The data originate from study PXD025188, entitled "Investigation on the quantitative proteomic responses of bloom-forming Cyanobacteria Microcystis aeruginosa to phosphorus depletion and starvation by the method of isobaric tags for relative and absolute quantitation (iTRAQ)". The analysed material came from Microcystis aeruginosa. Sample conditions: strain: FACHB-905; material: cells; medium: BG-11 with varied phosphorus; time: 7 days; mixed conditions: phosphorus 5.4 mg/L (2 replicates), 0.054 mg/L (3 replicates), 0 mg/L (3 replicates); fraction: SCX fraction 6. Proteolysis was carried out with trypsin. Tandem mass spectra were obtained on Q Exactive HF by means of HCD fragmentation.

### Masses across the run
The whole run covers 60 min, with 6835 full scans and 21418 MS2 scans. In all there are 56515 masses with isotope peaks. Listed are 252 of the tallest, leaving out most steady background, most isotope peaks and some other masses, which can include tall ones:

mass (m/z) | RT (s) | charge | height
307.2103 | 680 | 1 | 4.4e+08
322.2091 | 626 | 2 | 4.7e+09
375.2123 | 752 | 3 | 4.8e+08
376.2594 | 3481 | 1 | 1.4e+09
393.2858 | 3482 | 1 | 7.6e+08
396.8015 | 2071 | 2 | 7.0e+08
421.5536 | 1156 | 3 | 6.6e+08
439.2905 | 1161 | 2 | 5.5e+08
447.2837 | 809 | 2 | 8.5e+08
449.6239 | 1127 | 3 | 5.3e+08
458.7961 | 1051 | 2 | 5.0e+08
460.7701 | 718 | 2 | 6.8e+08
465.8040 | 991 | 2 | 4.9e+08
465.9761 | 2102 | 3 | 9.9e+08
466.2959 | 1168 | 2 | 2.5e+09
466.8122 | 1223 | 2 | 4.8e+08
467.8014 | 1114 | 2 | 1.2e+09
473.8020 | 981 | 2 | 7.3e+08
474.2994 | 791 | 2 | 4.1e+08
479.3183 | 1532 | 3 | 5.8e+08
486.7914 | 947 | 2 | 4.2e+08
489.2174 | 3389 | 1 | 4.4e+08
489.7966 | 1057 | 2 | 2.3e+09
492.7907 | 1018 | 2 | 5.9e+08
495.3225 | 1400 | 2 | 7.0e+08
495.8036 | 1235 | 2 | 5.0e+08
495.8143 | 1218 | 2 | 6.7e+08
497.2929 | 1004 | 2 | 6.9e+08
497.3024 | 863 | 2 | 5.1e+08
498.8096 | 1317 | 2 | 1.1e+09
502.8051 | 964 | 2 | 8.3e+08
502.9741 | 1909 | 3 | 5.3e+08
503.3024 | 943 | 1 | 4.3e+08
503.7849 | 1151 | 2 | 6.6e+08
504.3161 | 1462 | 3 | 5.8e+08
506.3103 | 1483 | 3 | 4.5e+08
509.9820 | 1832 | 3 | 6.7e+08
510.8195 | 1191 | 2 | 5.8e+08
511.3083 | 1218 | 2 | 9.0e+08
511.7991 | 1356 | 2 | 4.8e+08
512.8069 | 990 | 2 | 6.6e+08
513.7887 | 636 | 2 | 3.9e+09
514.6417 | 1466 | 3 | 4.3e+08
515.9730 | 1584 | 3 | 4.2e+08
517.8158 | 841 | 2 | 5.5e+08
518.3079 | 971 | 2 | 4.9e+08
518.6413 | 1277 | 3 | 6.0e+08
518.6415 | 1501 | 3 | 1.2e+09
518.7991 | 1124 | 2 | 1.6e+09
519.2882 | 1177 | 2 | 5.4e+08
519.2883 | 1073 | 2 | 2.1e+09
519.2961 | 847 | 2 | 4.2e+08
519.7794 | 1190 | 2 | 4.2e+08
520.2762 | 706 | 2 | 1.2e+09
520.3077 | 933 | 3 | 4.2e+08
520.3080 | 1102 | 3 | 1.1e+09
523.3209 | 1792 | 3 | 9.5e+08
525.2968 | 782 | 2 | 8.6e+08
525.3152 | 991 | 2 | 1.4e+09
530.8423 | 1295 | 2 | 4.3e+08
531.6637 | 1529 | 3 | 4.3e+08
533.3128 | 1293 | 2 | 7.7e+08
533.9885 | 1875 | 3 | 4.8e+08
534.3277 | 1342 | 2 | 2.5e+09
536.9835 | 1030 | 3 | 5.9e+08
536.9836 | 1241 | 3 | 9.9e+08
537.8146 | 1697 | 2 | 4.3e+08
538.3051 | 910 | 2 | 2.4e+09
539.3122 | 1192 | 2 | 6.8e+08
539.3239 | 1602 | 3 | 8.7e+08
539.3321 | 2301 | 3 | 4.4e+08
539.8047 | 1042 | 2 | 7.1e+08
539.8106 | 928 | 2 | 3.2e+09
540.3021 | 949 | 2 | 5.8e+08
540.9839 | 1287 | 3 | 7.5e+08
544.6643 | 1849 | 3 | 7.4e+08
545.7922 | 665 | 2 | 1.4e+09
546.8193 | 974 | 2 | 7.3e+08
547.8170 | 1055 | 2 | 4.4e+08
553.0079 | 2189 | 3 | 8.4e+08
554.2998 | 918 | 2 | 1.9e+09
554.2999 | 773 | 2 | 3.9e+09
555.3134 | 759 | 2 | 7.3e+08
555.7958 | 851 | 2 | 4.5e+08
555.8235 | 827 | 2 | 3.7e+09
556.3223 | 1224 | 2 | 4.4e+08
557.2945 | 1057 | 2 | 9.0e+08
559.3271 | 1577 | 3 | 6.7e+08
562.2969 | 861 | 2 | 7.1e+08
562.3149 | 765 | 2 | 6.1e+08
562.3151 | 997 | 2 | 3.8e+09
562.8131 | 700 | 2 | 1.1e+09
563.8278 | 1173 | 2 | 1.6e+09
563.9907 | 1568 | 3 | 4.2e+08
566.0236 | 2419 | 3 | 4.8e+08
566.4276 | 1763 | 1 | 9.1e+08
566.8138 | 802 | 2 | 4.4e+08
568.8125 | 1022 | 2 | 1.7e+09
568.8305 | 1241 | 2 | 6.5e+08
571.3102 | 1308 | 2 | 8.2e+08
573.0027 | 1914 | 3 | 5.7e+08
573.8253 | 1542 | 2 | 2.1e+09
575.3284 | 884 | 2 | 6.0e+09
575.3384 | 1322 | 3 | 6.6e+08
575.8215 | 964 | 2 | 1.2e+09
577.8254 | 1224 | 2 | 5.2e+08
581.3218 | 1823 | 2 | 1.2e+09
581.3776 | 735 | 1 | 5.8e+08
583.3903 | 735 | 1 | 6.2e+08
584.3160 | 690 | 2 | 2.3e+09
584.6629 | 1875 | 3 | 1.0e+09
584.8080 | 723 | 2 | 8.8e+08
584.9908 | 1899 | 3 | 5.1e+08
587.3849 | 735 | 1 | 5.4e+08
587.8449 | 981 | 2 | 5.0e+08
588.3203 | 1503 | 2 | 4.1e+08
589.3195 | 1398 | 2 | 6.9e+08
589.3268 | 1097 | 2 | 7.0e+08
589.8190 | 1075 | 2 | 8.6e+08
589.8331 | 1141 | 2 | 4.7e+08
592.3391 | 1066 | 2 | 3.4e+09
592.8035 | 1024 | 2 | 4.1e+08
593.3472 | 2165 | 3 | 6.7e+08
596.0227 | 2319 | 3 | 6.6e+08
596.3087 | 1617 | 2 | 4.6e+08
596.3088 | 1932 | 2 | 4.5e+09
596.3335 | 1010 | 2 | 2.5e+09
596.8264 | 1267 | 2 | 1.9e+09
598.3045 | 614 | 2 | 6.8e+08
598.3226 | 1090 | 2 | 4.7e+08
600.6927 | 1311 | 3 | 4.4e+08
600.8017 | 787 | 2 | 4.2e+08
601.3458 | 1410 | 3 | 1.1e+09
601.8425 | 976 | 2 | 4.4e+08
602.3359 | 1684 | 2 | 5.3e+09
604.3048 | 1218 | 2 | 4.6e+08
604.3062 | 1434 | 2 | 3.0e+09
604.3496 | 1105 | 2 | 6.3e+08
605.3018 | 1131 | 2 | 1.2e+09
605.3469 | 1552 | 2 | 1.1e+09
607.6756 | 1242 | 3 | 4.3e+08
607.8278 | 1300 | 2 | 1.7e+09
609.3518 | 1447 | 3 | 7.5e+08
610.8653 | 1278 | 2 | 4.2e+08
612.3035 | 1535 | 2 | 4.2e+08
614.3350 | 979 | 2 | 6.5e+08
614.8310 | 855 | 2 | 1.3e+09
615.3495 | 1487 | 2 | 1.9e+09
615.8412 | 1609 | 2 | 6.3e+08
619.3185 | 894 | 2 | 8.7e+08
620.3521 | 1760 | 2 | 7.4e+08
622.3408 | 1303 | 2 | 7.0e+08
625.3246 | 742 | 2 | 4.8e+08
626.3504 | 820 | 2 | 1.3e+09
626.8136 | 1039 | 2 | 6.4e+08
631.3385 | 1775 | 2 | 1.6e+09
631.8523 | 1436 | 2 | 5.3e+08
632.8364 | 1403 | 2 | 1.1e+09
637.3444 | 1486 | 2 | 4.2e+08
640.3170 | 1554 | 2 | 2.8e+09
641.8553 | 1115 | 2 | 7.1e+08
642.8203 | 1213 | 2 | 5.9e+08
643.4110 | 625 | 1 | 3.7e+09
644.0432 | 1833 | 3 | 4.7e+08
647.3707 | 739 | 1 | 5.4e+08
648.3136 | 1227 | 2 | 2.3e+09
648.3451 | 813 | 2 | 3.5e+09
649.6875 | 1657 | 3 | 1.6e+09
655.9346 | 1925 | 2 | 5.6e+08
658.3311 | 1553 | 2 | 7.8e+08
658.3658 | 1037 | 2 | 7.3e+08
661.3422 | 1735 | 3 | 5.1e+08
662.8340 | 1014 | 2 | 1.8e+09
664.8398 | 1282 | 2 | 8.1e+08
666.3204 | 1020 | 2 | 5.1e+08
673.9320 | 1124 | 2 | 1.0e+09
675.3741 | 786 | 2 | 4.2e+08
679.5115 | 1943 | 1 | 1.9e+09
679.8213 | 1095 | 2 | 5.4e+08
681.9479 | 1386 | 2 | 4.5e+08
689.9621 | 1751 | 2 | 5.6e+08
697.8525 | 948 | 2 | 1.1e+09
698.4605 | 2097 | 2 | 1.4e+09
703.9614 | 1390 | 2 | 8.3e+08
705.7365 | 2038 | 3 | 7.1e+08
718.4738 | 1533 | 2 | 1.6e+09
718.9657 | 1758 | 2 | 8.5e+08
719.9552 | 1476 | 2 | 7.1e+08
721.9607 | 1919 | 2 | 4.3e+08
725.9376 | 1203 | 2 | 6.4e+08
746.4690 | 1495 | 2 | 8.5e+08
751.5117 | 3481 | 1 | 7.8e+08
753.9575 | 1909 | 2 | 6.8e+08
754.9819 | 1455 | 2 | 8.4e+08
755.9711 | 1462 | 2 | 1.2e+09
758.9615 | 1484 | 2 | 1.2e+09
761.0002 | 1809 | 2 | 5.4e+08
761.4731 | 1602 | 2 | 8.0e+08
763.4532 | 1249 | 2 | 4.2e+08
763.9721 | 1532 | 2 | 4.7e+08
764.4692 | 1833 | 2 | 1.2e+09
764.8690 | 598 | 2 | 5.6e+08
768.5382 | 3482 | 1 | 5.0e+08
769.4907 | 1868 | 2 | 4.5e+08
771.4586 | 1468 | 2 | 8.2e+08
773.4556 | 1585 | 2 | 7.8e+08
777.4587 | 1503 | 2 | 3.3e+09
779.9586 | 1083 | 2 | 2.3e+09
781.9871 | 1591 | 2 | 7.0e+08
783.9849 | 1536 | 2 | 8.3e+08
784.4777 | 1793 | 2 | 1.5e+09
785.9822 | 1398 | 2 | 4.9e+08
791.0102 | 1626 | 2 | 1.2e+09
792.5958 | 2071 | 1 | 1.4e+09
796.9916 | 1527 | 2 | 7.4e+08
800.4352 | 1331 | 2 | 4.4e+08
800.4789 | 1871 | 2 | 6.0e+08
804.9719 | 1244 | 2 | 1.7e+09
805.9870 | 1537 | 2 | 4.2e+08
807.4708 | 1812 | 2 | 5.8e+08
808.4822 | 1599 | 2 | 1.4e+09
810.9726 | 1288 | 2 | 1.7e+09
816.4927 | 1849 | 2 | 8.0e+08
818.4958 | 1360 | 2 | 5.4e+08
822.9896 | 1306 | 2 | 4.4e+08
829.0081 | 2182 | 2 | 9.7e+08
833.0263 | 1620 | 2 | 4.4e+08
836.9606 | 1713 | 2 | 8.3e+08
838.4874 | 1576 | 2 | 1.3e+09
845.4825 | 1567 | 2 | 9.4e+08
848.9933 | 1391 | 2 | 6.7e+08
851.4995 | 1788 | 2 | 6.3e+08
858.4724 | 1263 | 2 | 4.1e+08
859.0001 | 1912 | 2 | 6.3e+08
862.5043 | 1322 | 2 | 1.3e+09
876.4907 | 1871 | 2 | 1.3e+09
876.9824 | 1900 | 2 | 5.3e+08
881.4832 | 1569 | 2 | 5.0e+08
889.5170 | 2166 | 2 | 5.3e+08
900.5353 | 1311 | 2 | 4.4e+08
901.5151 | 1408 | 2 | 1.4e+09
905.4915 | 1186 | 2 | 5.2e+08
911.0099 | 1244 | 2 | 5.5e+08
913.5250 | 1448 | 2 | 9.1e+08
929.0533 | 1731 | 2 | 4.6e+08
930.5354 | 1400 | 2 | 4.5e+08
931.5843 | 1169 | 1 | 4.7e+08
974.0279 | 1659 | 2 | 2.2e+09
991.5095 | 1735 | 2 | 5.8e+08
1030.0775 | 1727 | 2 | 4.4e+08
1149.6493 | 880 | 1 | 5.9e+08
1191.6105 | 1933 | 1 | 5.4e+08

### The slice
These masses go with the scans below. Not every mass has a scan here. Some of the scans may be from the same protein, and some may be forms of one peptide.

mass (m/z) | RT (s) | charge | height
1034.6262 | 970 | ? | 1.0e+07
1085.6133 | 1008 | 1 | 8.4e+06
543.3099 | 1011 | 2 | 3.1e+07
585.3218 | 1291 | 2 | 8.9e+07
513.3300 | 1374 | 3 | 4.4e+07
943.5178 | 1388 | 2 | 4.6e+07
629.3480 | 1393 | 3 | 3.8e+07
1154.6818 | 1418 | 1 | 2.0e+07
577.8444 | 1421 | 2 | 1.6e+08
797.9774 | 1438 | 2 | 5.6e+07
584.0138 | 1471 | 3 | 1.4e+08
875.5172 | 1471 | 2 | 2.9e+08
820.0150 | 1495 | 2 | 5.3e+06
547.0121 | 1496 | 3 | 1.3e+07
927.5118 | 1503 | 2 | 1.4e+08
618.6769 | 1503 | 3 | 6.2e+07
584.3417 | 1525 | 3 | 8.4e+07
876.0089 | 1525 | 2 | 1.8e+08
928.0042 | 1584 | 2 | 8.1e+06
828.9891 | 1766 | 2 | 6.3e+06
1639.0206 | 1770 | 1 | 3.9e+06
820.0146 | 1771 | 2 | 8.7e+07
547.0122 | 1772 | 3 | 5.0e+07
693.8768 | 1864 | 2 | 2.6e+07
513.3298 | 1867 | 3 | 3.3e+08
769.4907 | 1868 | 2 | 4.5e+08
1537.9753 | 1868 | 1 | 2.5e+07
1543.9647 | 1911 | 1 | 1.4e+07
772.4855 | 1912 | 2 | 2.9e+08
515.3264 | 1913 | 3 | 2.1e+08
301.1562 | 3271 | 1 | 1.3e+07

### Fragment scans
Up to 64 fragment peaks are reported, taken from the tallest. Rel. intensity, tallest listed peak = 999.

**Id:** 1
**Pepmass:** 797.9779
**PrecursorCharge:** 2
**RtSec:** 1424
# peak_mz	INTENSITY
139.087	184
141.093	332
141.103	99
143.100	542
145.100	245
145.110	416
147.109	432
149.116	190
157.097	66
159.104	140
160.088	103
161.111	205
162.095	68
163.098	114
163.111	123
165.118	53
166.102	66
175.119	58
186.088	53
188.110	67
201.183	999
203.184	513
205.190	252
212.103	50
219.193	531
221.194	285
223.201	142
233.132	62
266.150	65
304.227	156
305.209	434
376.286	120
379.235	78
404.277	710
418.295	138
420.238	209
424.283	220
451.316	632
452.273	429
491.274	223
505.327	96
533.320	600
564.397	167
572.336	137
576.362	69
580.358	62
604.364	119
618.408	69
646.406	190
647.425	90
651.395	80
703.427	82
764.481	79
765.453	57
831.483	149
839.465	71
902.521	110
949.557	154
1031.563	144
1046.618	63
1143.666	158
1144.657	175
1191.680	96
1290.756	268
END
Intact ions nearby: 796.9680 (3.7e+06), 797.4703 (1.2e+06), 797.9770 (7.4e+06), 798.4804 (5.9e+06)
Best match: [iTRAQ8plex]-VEIGQAELK[iTRAQ8plex]
Conf.: good, 90%
Assignments: 404.277 -> b1, 451.316 -> y1, 533.320 -> b2, 305.209 -> whole tag, 646.406 -> b3, 1144.657 -> b8, 564.397 -> y2, 949.557 -> y6, 831.483 -> b5, 1031.563 -> b7, 376.286 -> a1, 902.521 -> b6, 505.327 -> a2, 1191.680 -> y8, 703.427 -> b4, 764.481 -> y4, 618.408 -> a3

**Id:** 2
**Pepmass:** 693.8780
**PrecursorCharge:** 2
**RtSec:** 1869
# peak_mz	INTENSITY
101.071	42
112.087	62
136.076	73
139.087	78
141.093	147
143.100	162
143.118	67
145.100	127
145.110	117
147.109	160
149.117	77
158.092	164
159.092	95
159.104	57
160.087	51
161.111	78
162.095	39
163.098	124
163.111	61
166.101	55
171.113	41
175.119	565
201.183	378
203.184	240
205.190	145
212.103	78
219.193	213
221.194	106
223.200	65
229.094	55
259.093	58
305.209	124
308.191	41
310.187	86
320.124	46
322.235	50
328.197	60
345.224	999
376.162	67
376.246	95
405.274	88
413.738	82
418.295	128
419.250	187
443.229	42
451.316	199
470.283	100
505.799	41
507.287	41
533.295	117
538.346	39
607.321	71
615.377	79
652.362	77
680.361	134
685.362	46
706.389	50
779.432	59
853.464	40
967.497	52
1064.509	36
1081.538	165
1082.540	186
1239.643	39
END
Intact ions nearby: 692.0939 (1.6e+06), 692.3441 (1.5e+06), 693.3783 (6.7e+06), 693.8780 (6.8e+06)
Best match: [iTRAQ8plex]-NNFVFDGLR selected as M+1
Conf.: firm, 99%
Assignments: 345.224 -> y3, 175.119 -> y1, 419.250 -> b1, 1082.540 -> b7-NH3 M+1, 1081.538 -> b7-NH3, 158.092 -> y1-NH3, 680.361 -> b3, 533.295 -> b2, 652.362 -> a3, 607.321 -> y5, 112.087 -> immonium R-NH3, 328.197 -> y3-NH3, 779.432 -> b4, 967.497 -> y8, 706.389 -> y6, 320.124 -> internal FDG, 443.229 -> y4-NH3, 853.464 -> y7

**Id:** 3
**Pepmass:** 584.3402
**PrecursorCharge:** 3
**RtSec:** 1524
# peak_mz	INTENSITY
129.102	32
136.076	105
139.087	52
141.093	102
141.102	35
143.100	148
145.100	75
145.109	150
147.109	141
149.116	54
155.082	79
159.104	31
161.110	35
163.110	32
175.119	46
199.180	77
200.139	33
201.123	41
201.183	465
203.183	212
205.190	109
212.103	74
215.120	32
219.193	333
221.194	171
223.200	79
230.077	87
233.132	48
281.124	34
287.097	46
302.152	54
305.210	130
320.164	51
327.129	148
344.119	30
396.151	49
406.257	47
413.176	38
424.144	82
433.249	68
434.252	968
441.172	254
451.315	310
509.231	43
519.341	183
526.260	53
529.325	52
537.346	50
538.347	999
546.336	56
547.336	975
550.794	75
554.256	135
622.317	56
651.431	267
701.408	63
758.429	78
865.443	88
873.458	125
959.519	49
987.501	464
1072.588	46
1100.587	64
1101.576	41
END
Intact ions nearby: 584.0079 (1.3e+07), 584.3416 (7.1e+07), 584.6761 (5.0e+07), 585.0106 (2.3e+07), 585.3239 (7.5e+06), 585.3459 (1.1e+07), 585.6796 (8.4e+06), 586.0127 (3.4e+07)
Best match: [iTRAQ8plex]-ELPGGN[Deamidated]NLISK[iTRAQ8plex]
Conf.: good, 95%
Assignments: 538.347 -> y2, 547.336 -> b2, 434.252 -> b1, 987.501 -> b7, 451.315 -> y1, 651.431 -> y3, 441.172 -> internal PGGN[Deamidated]N, 519.341 -> a2, 327.129 -> internal PGGN[Deamidated], 554.256 -> internal PGGN[Deamidated]NL, 305.210 -> whole tag, 873.458 -> b6, 230.077 -> internal N[Deamidated]N, 155.082 -> internal PG, 758.429 -> b5, 212.103 -> internal PGG, 1100.587 -> b8, 701.408 -> b4, 529.325 -> b2-H2O, 406.257 -> a1, 1072.588 -> a8, 287.097 -> internal GN[Deamidated]N, 201.123 -> internal IS, 344.119 -> internal GGN[Deamidated]N

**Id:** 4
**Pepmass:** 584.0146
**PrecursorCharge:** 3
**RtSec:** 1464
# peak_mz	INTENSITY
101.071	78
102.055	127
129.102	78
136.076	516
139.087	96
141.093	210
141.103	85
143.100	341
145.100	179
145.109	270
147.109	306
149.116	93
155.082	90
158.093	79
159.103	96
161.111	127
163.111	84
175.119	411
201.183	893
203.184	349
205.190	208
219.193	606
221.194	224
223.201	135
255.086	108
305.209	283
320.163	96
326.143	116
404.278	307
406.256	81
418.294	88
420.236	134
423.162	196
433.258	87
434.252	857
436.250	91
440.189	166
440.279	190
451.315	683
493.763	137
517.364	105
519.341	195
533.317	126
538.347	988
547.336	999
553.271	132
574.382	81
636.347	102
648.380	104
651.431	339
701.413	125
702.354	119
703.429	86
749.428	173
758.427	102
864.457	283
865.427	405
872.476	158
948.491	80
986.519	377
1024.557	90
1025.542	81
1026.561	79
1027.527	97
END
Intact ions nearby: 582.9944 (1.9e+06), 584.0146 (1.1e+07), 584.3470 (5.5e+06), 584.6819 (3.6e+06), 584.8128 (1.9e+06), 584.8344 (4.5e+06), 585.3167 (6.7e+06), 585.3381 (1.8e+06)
Relative to scan 3, the neutral mass is about 0.98 Da lighter. Recurring here: scan 3's b1, b2, b4, b5, y1, y2 and y3. Shifted by that mass: that scan's b6 to 872.476, b7 to 986.519.
Best match: [iTRAQ8plex]-ELPGGNNLISK[iTRAQ8plex]
Conf.: firm, 99%
Assignments: 547.336 -> b2, 538.347 -> y2, 434.252 -> b1, 451.315 -> y1, 986.519 -> b7, 651.431 -> y3, 305.209 -> whole tag, 519.341 -> a2, 440.189 -> internal PGGNN, 872.476 -> b6, 553.271 -> internal PGGNNL, 102.055 -> immonium E, 701.413 -> b4, 326.143 -> internal PGGN, 758.427 -> b5, 406.256 -> a1

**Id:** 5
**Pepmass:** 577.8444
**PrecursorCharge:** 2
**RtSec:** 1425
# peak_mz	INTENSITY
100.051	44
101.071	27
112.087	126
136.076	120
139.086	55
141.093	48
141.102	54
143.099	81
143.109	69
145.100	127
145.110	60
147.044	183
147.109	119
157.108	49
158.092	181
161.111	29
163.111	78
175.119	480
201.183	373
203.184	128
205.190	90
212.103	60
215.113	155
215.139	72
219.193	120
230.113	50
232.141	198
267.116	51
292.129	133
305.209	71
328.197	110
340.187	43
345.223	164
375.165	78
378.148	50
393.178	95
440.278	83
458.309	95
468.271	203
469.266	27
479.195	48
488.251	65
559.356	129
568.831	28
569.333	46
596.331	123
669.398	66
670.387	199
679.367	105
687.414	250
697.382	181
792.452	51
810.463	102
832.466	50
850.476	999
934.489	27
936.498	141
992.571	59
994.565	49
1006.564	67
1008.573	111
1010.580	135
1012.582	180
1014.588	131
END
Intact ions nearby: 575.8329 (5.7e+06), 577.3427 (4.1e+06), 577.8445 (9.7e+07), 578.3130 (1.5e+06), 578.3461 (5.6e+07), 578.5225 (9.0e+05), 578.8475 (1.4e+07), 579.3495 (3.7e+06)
Best match: [iTRAQ8plex]-YQTLIGR
Conf.: firm, 99%
Assignments: 175.119 -> y1, 687.414 -> y6, 468.271 -> b1, 670.387 -> y6-NH3, 232.141 -> y2, 697.382 -> b3, 158.092 -> y1-NH3, 345.223 -> y3, 215.113 -> y2-NH3, 559.356 -> y5, 112.087 -> immonium R-NH3, 596.331 -> b2, 136.076 -> immonium Y, 328.197 -> y3-NH3, 679.367 -> b3-H2O, 810.463 -> b4, 458.309 -> y4, 440.278 -> a1, 792.452 -> b4-H2O, 157.108 -> y1-H2O, 569.333 -> prec-NH3^2, 101.071 -> immonium Q

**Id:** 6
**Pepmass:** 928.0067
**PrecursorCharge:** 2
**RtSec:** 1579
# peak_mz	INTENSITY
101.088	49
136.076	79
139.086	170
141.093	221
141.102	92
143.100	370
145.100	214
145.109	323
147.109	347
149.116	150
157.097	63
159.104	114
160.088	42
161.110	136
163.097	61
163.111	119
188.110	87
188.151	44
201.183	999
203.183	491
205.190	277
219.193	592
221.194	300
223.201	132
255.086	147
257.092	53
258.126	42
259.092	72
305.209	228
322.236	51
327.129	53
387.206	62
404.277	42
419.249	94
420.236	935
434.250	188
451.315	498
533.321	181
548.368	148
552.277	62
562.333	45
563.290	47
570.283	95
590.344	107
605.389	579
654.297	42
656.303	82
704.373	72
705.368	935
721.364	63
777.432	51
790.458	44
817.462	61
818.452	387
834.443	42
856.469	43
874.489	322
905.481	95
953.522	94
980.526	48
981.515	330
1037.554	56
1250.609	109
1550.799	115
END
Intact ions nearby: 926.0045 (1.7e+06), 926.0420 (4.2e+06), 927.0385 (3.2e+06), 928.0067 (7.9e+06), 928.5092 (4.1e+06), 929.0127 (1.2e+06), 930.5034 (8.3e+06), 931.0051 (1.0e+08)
Best match: [iTRAQ8plex]-DLGN[Deamidated]IYPGDGPK[iTRAQ8plex]
Conf.: firm, 99%
Assignments: 420.236 -> b1, 705.368 -> b4, 605.389 -> y3, 451.315 -> y1, 818.452 -> b5, 981.515 -> b6, 874.489 -> y6, 305.209 -> whole tag, 533.321 -> b2, 548.368 -> y2, 1250.609 -> b9, 590.344 -> b3, 953.522 -> a6, 136.076 -> immonium Y, 1037.554 -> y7, 327.129 -> internal PGDG, 777.432 -> y5, 790.458 -> a5

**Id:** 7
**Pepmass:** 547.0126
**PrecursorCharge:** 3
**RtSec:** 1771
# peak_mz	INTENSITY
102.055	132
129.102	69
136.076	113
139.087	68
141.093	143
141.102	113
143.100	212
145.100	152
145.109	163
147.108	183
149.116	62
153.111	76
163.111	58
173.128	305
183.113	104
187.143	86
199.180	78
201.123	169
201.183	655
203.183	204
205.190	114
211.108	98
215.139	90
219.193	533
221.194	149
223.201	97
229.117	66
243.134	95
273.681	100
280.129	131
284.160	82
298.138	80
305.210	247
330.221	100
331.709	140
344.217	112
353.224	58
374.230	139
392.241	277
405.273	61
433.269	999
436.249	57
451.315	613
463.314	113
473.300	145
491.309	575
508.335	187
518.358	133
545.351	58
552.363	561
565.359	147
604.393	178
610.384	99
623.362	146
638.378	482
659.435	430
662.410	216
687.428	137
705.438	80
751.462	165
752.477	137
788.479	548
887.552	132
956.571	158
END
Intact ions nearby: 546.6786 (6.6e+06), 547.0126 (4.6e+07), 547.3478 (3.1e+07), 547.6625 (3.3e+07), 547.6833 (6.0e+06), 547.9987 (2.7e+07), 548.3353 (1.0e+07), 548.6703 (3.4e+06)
Best match: [iTRAQ8plex]-QLIEVSLTK[iTRAQ8plex]
Conf.: firm, 99%
Assignments: 433.269 -> b1, 451.315 -> y1, 552.363 -> y2, 788.479 -> b4, 659.435 -> b3, 305.210 -> whole tag, 956.571 -> b6-H2O, 752.477 -> y4, 518.358 -> a2, 102.055 -> immonium E, 887.552 -> b5, 405.273 -> a1

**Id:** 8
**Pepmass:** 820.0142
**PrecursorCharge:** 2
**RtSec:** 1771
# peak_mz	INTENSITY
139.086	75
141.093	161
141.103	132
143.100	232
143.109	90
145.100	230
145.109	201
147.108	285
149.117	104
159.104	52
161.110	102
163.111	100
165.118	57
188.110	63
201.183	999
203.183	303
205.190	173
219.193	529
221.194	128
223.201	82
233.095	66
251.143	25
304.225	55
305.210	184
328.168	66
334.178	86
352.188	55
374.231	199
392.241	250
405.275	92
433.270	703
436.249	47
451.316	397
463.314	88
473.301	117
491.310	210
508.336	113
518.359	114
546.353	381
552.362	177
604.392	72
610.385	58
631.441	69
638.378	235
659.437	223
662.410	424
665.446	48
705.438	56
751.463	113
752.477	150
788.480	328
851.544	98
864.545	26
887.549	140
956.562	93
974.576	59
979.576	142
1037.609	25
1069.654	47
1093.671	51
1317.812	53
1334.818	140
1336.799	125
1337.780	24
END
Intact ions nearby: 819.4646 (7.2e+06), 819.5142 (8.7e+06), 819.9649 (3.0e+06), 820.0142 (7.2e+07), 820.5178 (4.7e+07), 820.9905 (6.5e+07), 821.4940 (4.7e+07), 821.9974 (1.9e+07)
The same neutral mass as scan 7, in a different charge state and at about the same time. Shared peaks include that scan's b1, b3, b4, b5, y1, y2 and y4.
Best match: [iTRAQ8plex]-QLIEVSLTK[iTRAQ8plex]
Conf.: firm, 99%
Assignments: 433.270 -> b1, 451.316 -> y1, 546.353 -> b2, 788.480 -> b4, 659.437 -> b3, 305.210 -> whole tag, 552.362 -> y2, 752.477 -> y4, 887.549 -> b5, 518.359 -> a2, 851.544 -> y5, 956.562 -> b6-H2O, 405.275 -> a1, 631.441 -> a3, 974.576 -> b6, 1093.671 -> y7, 665.446 -> y3, 1069.654 -> b7-H2O

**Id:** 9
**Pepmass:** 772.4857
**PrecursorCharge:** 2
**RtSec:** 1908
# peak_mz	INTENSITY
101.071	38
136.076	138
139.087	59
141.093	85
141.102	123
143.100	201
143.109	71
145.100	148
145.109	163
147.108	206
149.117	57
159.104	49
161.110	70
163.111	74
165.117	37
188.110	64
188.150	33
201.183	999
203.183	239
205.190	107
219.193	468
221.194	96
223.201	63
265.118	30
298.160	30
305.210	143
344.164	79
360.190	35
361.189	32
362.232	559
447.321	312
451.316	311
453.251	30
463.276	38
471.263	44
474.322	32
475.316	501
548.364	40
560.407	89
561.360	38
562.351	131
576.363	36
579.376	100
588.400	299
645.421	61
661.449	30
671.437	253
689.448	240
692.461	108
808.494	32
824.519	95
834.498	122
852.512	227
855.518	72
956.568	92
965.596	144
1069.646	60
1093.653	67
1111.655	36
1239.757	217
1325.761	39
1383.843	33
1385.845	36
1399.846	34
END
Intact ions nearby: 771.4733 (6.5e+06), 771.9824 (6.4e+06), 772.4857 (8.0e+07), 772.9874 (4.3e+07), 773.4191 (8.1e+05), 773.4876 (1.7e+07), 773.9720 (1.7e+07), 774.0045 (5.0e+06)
Best match: [iTRAQ8plex]-GLLTYIQK[iTRAQ8plex]
Conf.: firm, 99%
Assignments: 362.232 -> b1, 475.316 -> b2, 447.321 -> a2, 451.316 -> y1, 588.400 -> b3, 671.437 -> b4-H2O, 689.448 -> b4, 852.512 -> b5, 965.596 -> b6, 305.210 -> whole tag, 136.076 -> immonium Y, 562.351 -> y2-NH3, 834.498 -> b5-H2O, 692.461 -> y3, 579.376 -> y2, 824.519 -> a5, 956.568 -> y5, 560.407 -> a3, 855.518 -> y4, 1093.653 -> b7, 1069.646 -> y6, 101.071 -> immonium Q, 561.360 -> y2-H2O, 661.449 -> a4, 265.118 -> internal TY

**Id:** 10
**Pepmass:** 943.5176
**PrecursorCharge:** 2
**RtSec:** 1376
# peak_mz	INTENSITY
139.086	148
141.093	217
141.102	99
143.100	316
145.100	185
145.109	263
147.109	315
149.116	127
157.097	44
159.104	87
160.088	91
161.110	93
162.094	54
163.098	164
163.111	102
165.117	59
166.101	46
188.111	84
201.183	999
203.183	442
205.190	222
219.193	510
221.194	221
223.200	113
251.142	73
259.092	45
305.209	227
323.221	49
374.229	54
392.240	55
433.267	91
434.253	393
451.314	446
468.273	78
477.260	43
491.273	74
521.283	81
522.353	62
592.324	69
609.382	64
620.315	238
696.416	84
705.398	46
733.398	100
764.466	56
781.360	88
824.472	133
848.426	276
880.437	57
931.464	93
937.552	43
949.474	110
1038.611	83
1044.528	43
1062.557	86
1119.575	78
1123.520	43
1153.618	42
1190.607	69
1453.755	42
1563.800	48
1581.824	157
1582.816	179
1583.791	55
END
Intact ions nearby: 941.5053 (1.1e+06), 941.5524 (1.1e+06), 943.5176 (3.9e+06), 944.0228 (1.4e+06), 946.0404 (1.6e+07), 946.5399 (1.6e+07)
Best match: [iTRAQ8plex]-EGELDTLGASSAK[iTRAQ8plex]
Conf.: firm, 99%
Assignments: 451.314 -> y1, 434.253 -> b1, 848.426 -> b5, 620.315 -> b3, 305.209 -> whole tag, 824.472 -> y6, 949.474 -> b6, 733.398 -> b4, 931.464 -> b6-H2O, 1062.557 -> b7, 696.416 -> y4, 1038.611 -> y8, 1119.575 -> b8, 491.273 -> b2, 1190.607 -> b9, 592.324 -> a3, 609.382 -> y3, 522.353 -> y2, 937.552 -> y7, 1153.618 -> y9

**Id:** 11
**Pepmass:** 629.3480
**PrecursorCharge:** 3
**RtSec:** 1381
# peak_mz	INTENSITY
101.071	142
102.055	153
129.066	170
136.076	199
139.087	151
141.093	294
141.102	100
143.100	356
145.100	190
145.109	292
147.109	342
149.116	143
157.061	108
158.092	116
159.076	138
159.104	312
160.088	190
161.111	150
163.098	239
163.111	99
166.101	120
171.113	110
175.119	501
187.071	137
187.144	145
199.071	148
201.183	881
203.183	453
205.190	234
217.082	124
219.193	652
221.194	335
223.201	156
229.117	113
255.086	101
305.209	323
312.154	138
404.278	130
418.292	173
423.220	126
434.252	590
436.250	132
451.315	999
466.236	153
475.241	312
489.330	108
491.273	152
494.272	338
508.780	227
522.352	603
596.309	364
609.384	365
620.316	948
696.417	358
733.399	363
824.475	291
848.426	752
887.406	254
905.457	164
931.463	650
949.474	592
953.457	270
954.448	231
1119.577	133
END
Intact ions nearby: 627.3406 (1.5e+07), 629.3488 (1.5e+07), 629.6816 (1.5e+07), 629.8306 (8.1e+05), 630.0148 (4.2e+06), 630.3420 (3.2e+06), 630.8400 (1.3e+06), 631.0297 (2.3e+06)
Same neutral mass as scan 10, at another charge and at about the same time. Shared peaks include scan 10's b5, b6, b8, y1, y2, y3, y4 and y6.
Best match: [iTRAQ8plex]-EGELDTLGASSAK[iTRAQ8plex]
Conf.: firm, 99%
Assignments: 451.315 -> y1, 620.316 -> b3, 848.426 -> b5, 931.463 -> b6-H2O, 522.352 -> y2, 949.474 -> b6, 434.252 -> b1, 609.384 -> y3, 733.399 -> b4, 696.417 -> y4, 305.209 -> whole tag, 824.475 -> y6, 102.055 -> immonium E, 491.273 -> b2, 1119.577 -> b8

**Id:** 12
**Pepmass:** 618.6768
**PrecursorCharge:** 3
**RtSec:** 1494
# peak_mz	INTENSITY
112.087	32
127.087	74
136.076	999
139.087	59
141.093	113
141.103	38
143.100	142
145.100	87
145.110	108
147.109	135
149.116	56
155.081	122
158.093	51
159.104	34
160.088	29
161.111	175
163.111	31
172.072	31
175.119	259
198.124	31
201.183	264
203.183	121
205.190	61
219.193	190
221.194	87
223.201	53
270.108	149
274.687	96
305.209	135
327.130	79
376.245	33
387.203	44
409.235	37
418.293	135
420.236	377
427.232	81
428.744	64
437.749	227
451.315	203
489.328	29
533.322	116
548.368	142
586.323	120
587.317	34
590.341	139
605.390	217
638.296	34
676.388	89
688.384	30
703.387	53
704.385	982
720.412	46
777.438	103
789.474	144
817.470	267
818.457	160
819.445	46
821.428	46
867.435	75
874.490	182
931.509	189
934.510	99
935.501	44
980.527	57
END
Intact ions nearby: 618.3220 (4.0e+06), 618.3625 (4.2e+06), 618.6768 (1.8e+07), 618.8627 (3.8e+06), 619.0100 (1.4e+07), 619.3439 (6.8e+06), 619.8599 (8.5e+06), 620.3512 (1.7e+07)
Against scan 6, this peptide measures about 0.99 Da lighter. Shared peaks include that scan's b1, b2, b3, y1, y2, y3, y5 and y6. Moved by the same mass: that scan's b4 to 704.385, b5 to 817.470, b6 to 980.527.
Best match: [iTRAQ8plex]-DLGNIYPGDGPK[iTRAQ8plex]
Conf.: firm, 99%
Assignments: 136.076 -> immonium Y, 704.385 -> b4, 420.236 -> b1, 817.470 -> b5, 437.749 -> y6^2, 605.390 -> y3, 451.315 -> y1, 874.490 -> y6, 270.108 -> internal PGD, 789.474 -> a5, 548.368 -> y2, 590.341 -> b3, 305.209 -> whole tag, 155.081 -> internal PG, 533.322 -> b2, 777.438 -> y5, 274.687 -> y2^2, 676.388 -> a4, 327.130 -> internal PGDG, 127.087 -> internal PG-CO, 428.744 -> y6-H2O^2, 980.527 -> b6, 703.387 -> y4-NH3, 720.412 -> y4, 172.072 -> internal GN

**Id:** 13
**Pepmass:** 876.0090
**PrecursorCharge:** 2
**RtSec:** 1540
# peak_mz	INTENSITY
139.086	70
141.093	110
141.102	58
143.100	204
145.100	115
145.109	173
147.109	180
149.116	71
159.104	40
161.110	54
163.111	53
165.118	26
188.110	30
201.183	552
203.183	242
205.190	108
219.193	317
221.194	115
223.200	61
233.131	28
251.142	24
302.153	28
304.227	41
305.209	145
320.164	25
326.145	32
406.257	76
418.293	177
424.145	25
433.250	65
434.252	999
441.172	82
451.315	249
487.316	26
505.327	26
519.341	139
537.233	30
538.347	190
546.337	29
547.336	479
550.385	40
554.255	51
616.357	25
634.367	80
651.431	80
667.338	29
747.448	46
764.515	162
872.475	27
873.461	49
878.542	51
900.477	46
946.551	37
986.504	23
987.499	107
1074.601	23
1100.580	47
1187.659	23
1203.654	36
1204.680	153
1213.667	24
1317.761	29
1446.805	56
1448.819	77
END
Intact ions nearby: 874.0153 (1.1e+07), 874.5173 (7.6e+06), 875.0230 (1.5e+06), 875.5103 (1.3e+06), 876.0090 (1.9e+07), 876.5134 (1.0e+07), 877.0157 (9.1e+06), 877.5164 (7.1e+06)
The same neutral mass as scan 3, at another charge and at about the same time. Shared peaks include that scan's b1, b2, b6, b7, b8, y1, y2 and y3.
Best match: [iTRAQ8plex]-ELPGGN[Deamidated]NLISK[iTRAQ8plex]
Conf.: fair, 75%
Other candidates: [iTRAQ8plex]-ELPGGNN[Deamidated]LISK[iTRAQ8plex] (speculative, 20%)
These differ only in where the modification sits.
Assignments under the best match: 434.252 -> b1, 547.336 -> b2, 451.315 -> y1, 538.347 -> y2, 764.515 -> y4, 1204.680 -> y9, 305.209 -> whole tag, 519.341 -> a2, 987.499 -> b7, 441.172 -> internal PGGN[Deamidated]N, 651.431 -> y3, 406.257 -> a1, 554.255 -> internal PGGN[Deamidated]NL, 873.461 -> b6, 1100.580 -> b8, 1317.761 -> y10, 1213.667 -> b9, 1187.659 -> y9-NH3

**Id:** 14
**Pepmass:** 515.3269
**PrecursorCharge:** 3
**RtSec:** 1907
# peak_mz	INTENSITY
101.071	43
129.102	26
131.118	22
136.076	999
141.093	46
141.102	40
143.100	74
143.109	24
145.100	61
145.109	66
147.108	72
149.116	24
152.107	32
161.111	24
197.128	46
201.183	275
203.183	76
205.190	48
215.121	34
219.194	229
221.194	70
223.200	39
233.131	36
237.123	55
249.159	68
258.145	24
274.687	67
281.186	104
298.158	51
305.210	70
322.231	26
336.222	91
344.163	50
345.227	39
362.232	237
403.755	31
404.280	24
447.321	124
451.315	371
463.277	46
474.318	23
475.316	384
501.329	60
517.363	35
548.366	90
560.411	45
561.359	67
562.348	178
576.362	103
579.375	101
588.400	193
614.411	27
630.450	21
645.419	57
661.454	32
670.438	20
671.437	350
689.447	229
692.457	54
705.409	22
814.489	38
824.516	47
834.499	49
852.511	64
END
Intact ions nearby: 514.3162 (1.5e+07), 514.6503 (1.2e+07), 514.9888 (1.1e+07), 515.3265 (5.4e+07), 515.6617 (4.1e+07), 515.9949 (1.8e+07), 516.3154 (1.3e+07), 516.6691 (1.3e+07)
Same neutral mass as scan 9, in a different charge state and at about the same time. The peaks in common include that scan's b1, b2, b3, b4, b5, y1, y2 and y3.
Best match: [iTRAQ8plex]-GLLTYIQK[iTRAQ8plex]
Conf.: firm, 99%
Assignments: 136.076 -> immonium Y, 475.316 -> b2, 451.315 -> y1, 671.437 -> b4-H2O, 362.232 -> b1, 689.447 -> b4, 588.400 -> b3, 562.348 -> y2-NH3, 447.321 -> a2, 579.375 -> y2, 305.210 -> whole tag, 852.511 -> b5, 692.457 -> y3, 834.499 -> b5-H2O, 824.516 -> a5, 560.411 -> a3, 101.071 -> immonium Q, 661.454 -> a4

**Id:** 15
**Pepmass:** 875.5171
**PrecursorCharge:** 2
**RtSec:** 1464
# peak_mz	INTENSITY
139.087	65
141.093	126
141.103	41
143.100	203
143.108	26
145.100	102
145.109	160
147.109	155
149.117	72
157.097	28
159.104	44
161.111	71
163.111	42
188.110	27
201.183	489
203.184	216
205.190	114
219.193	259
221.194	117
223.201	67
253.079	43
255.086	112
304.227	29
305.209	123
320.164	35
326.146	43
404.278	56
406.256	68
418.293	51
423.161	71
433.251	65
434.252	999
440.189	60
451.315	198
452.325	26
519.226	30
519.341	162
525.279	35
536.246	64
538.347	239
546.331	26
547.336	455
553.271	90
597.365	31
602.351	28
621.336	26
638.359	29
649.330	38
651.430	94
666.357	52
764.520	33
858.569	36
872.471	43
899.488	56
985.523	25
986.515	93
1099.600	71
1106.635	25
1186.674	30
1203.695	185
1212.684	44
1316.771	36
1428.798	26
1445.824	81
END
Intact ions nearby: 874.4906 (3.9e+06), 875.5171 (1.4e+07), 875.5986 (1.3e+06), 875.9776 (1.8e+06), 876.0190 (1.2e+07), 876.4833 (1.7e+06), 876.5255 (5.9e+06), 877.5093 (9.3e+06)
The same neutral mass as scan 4, at another charge and at about the same time. Shared peaks include that scan's b1, b2, b6, b7, y1, y2 and y3.
Best match: [iTRAQ8plex]-ELPGGNNLISK[iTRAQ8plex]
Conf.: firm, 99%
Assignments: 434.252 -> b1, 547.336 -> b2, 538.347 -> y2, 451.315 -> y1, 1203.695 -> y9, 519.341 -> a2, 305.209 -> whole tag, 651.430 -> y3, 986.515 -> b7, 553.271 -> internal PGGNNL, 1099.600 -> b8, 406.256 -> a1, 440.189 -> internal PGGNN, 1212.684 -> b9, 326.146 -> internal PGGN, 872.471 -> b6, 1316.771 -> y10, 764.520 -> y4, 1186.674 -> y9-NH3, 602.351 -> y9^2, 1106.635 -> y8

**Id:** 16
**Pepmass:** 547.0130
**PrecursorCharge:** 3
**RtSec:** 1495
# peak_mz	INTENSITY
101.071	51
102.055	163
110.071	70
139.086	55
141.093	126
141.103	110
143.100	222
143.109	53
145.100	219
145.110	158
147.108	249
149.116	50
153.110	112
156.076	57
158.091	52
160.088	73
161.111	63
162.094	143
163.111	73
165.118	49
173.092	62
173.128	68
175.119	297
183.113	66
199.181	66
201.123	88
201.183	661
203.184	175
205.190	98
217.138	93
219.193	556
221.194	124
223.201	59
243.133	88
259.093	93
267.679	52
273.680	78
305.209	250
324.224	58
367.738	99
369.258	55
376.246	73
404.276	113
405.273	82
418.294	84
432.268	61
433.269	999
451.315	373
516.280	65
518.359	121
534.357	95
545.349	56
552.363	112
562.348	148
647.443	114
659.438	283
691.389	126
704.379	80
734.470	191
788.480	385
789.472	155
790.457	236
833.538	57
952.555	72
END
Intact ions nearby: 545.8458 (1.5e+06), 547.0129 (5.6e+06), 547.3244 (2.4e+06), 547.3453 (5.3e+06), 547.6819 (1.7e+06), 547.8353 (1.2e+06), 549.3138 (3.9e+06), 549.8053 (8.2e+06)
Same precursor as scan 7, but 5 min earlier. Shared peaks include that scan's b1, b3, b4, y1 and y2.
Best match: [iTRAQ8plex]-QLIEVSLTK[iTRAQ8plex]
Conf.: good, 95%
Assignments: 433.269 -> b1, 788.480 -> b4, 451.315 -> y1, 659.438 -> b3, 305.209 -> whole tag, 734.470 -> y4-H2O, 102.055 -> immonium E, 518.359 -> a2, 552.363 -> y2, 367.738 -> y4-H2O^2, 534.357 -> y2-H2O, 405.273 -> a1, 324.224 -> y3-H2O^2, 833.538 -> y5-H2O, 267.679 -> y2-H2O^2, 101.071 -> immonium Q

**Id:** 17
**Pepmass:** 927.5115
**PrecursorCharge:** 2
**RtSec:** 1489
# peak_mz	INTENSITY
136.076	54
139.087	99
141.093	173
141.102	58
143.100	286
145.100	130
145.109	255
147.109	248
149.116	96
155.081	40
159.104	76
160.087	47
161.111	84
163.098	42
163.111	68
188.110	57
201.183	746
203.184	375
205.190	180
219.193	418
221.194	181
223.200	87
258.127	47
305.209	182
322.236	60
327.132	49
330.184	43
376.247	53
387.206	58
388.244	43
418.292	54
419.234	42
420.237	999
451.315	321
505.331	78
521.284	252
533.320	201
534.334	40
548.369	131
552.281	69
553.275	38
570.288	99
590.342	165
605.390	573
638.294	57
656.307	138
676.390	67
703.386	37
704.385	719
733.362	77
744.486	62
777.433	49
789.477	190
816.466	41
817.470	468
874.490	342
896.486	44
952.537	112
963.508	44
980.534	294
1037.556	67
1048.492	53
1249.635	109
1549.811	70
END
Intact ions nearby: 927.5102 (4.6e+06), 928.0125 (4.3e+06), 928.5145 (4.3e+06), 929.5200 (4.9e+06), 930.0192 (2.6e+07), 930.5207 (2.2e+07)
Same neutral mass as scan 12, at another charge and at about the same time. Recurring here: that scan's b4, b5, b6, y1, y2, y3, y5 and y6.
Best match: [iTRAQ8plex]-DLGNIYPGDGPK[iTRAQ8plex]
Conf.: firm, 99%
Assignments: 420.237 -> b1, 704.385 -> b4, 605.390 -> y3, 817.470 -> b5, 874.490 -> y6, 451.315 -> y1, 980.534 -> b6, 533.320 -> b2, 789.477 -> a5, 305.209 -> whole tag, 590.342 -> b3, 548.369 -> y2, 952.537 -> a6, 1249.635 -> b9, 505.331 -> a2, 676.390 -> a4, 1037.556 -> y7, 136.076 -> immonium Y, 777.433 -> y5, 327.132 -> internal PGDG, 963.508 -> b6-NH3, 155.081 -> internal PG, 703.386 -> y4-NH3

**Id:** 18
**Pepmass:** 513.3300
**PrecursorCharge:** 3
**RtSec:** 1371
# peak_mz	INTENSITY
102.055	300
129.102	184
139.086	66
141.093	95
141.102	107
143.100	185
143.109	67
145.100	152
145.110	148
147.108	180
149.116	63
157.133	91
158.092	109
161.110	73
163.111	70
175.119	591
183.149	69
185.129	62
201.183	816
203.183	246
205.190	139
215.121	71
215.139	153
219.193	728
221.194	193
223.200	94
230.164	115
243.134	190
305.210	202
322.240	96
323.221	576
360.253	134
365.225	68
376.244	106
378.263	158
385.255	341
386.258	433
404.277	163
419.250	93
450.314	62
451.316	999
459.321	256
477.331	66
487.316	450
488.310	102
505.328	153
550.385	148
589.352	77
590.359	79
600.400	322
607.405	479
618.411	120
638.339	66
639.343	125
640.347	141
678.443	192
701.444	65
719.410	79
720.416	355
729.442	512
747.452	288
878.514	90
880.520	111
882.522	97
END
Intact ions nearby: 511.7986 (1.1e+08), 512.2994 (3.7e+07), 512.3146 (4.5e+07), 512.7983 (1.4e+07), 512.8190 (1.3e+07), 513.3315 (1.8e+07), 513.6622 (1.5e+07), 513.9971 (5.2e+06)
Best match: [iTRAQ8plex]-TVLELAGVK[iTRAQ8plex]
Conf.: good, 90%
Other candidates: [iTRAQ8plex]-VTLELAGVK[iTRAQ8plex] (speculative, 5%)
Two adjacent residues could be the other way round.
Assignments under the best match: 451.316 -> y1, 729.442 -> b4-H2O, 607.405 -> y3, 487.316 -> b2-H2O, 600.400 -> b3-H2O, 102.055 -> immonium E, 747.452 -> b4, 305.210 -> whole tag, 678.443 -> y4, 378.263 -> a1, 505.328 -> b2, 550.385 -> y2, 618.411 -> b3, 477.331 -> a2

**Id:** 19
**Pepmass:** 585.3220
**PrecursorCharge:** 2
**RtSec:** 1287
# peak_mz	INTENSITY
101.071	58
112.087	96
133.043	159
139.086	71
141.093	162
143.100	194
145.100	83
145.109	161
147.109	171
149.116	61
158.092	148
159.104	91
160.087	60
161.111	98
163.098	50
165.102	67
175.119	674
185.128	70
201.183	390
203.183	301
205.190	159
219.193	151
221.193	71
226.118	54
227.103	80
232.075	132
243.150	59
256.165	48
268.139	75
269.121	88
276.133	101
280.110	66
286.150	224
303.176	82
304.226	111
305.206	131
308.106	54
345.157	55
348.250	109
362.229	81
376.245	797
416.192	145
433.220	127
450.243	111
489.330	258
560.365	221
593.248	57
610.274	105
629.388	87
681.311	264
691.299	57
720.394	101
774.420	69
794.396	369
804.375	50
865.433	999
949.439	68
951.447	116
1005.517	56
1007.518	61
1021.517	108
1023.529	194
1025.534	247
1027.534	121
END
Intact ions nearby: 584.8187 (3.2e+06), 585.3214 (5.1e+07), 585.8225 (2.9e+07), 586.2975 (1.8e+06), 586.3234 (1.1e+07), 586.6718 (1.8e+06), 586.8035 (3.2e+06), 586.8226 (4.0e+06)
Best match: [iTRAQ8plex]-AIAC[Carbamidomethyl]FQR
Conf.: firm, 99%
Assignments: 376.245 -> b1, 175.119 -> y1, 794.396 -> y6, 681.311 -> y5, 489.330 -> b2, 286.150 -> y2-NH3, 560.365 -> b3, 133.043 -> immonium C(cam), 158.092 -> y1-NH3, 433.220 -> y3-NH3, 450.243 -> y3, 348.250 -> a1, 610.274 -> y4, 720.394 -> b4, 112.087 -> immonium R-NH3, 303.176 -> y2, 101.071 -> immonium Q, 593.248 -> y4-NH3, 345.157 -> internal IAC[Carbamidomethyl]

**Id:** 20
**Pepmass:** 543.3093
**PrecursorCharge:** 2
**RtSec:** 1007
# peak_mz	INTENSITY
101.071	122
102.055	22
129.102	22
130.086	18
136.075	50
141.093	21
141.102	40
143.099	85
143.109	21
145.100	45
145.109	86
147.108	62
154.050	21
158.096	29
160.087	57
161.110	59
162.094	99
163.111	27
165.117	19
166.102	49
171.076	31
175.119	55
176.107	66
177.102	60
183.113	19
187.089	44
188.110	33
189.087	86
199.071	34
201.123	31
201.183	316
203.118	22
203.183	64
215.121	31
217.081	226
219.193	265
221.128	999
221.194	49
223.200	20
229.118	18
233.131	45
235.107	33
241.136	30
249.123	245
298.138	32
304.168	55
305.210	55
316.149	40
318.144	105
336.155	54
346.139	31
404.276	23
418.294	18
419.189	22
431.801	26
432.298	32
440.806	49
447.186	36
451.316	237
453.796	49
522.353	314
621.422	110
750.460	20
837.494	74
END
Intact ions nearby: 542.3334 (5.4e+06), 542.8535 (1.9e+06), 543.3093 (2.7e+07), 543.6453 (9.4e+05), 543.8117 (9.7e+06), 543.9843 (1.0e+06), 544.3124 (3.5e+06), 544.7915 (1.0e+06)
Best match: TFSEVAK[iTRAQ8plex]
Conf.: firm, 98%
Assignments: 221.128 -> a2, 522.353 -> y2, 249.123 -> b2, 451.316 -> y1, 217.081 -> internal SE, 621.422 -> y3, 318.144 -> b3-H2O, 189.087 -> internal SE-CO, 837.494 -> y5, 305.210 -> whole tag, 336.155 -> b3, 316.149 -> internal SEV, 447.186 -> b4-H2O, 199.071 -> internal SE-H2O, 235.107 -> internal FS, 298.138 -> internal SEV-H2O, 201.123 -> internal EV-CO, 102.055 -> immonium E, 750.460 -> y4, 229.118 -> internal EV

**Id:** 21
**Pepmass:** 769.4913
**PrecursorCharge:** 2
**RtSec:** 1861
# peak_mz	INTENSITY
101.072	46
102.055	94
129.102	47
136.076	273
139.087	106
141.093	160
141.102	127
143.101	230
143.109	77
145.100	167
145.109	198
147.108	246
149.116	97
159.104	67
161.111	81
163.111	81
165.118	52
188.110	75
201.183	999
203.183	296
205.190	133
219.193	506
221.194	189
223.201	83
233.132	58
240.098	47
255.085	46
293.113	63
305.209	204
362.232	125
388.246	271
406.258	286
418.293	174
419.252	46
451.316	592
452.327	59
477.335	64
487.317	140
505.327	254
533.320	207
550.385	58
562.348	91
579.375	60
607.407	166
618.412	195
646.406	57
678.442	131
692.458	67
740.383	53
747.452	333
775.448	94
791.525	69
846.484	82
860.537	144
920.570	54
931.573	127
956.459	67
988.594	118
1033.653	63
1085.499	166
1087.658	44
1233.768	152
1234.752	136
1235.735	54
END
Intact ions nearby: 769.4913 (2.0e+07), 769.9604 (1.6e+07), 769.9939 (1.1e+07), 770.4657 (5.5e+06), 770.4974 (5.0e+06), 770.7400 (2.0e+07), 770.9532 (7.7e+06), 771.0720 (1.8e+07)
Same neutral mass as scan 18, in a different charge state, but 8 min later. Shared peaks include that scan's b2, b3, b4, y1, y2, y3 and y4.
Best match: [iTRAQ8plex]-TVLELAGVK[iTRAQ8plex]
Conf.: firm, 99%
Assignments: 451.316 -> y1, 747.452 -> b4, 406.258 -> b1, 505.327 -> b2, 305.209 -> whole tag, 618.412 -> b3, 607.407 -> y3, 860.537 -> b5, 487.317 -> b2-H2O, 678.442 -> y4, 931.573 -> b6, 988.594 -> b7, 102.055 -> immonium E, 791.525 -> y5, 477.335 -> a2, 1033.653 -> y7, 550.385 -> y2, 920.570 -> y6, 1087.658 -> b8

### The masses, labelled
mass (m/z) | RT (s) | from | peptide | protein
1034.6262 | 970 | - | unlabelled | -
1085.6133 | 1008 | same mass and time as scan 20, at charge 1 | TFSEVAK[iTRAQ8plex] | rpsE
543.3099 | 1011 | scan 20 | TFSEVAK[iTRAQ8plex] | rpsE
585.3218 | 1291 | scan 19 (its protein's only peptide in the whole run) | [iTRAQ8plex]-AIAC[Carbamidomethyl]FQR | Tetratricopeptide repeat protein (B0JJP8) (rests on one peptide)
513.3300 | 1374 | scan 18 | [iTRAQ8plex]-TVLELAGVK[iTRAQ8plex] | rpsE
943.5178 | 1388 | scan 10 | [iTRAQ8plex]-EGELDTLGASSAK[iTRAQ8plex] | Chitinase (B0JIF4)
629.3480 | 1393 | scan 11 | [iTRAQ8plex]-EGELDTLGASSAK[iTRAQ8plex] | Chitinase (B0JIF4)
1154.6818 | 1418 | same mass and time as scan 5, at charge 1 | [iTRAQ8plex]-YQTLIGR | rpsO
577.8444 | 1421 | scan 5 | [iTRAQ8plex]-YQTLIGR | rpsO
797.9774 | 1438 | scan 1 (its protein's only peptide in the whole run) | [iTRAQ8plex]-VEIGQAELK[iTRAQ8plex] | Replication protein RepU (B0JUN3) (rests on one peptide)
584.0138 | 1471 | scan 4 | [iTRAQ8plex]-ELPGGNNLISK[iTRAQ8plex] | Chitinase (B0JIF4)
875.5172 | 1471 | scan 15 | [iTRAQ8plex]-ELPGGNNLISK[iTRAQ8plex] | Chitinase (B0JIF4)
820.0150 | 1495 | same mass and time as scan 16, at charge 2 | [iTRAQ8plex]-QLIEVSLTK[iTRAQ8plex] | rpsE
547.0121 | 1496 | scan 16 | [iTRAQ8plex]-QLIEVSLTK[iTRAQ8plex] | rpsE
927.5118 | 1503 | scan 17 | [iTRAQ8plex]-DLGNIYPGDGPK[iTRAQ8plex] | Chitinase (B0JIF4)
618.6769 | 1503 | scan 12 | [iTRAQ8plex]-DLGNIYPGDGPK[iTRAQ8plex] | Chitinase (B0JIF4)
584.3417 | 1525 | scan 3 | [iTRAQ8plex]-ELPGGN[Deamidated]NLISK[iTRAQ8plex] | Chitinase (B0JIF4)
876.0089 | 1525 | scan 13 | [iTRAQ8plex]-ELPGGN[Deamidated]NLISK[iTRAQ8plex] (site uncertain) | Chitinase (B0JIF4)
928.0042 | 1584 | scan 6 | [iTRAQ8plex]-DLGN[Deamidated]IYPGDGPK[iTRAQ8plex] | Chitinase (B0JIF4)
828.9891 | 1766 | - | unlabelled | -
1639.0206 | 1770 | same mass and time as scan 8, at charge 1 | [iTRAQ8plex]-QLIEVSLTK[iTRAQ8plex] | rpsE
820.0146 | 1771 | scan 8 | [iTRAQ8plex]-QLIEVSLTK[iTRAQ8plex] | rpsE
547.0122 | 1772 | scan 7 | [iTRAQ8plex]-QLIEVSLTK[iTRAQ8plex] | rpsE
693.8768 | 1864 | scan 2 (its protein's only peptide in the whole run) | [iTRAQ8plex]-NNFVFDGLR selected as M+1 | Tetratricopeptide repeat protein (B0JJP8) (rests on one peptide)
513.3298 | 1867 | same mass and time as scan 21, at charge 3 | [iTRAQ8plex]-TVLELAGVK[iTRAQ8plex] | rpsE
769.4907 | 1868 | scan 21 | [iTRAQ8plex]-TVLELAGVK[iTRAQ8plex] | rpsE
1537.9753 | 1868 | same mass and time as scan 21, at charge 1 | [iTRAQ8plex]-TVLELAGVK[iTRAQ8plex] | rpsE
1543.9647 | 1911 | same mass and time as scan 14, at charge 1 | [iTRAQ8plex]-GLLTYIQK[iTRAQ8plex] | rpsO
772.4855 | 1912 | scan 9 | [iTRAQ8plex]-GLLTYIQK[iTRAQ8plex] | rpsO
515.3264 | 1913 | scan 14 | [iTRAQ8plex]-GLLTYIQK[iTRAQ8plex] | rpsO
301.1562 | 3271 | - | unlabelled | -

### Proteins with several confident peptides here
- Scans 2 and 19: 2 peptides of Tetratricopeptide repeat protein (MAE_28680, B0JJP8). These scans cover residues 40-46 and 197-205 of its 220 residues.
- Scans 3, 4, 6, 10, 11, 12, 13, 15 and 17: 3 peptides of Chitinase (MAE_26300, B0JIF4). These scans cover residues 64-76, 83-93 and 158-169 of its 261 residues.
- Scans 5, 9 and 14: 2 peptides of Small ribosomal subunit protein uS15 (rpsO, B0JPD9). These scans cover residues 65-72 and 78-84 of its 89 residues.
- Scans 7, 8, 16, 18, 20 and 21: 3 peptides of Small ribosomal subunit protein uS5 (rpsE, B0JHY7). These scans cover residues 76-84, 120-128 and 156-162 of its 173 residues.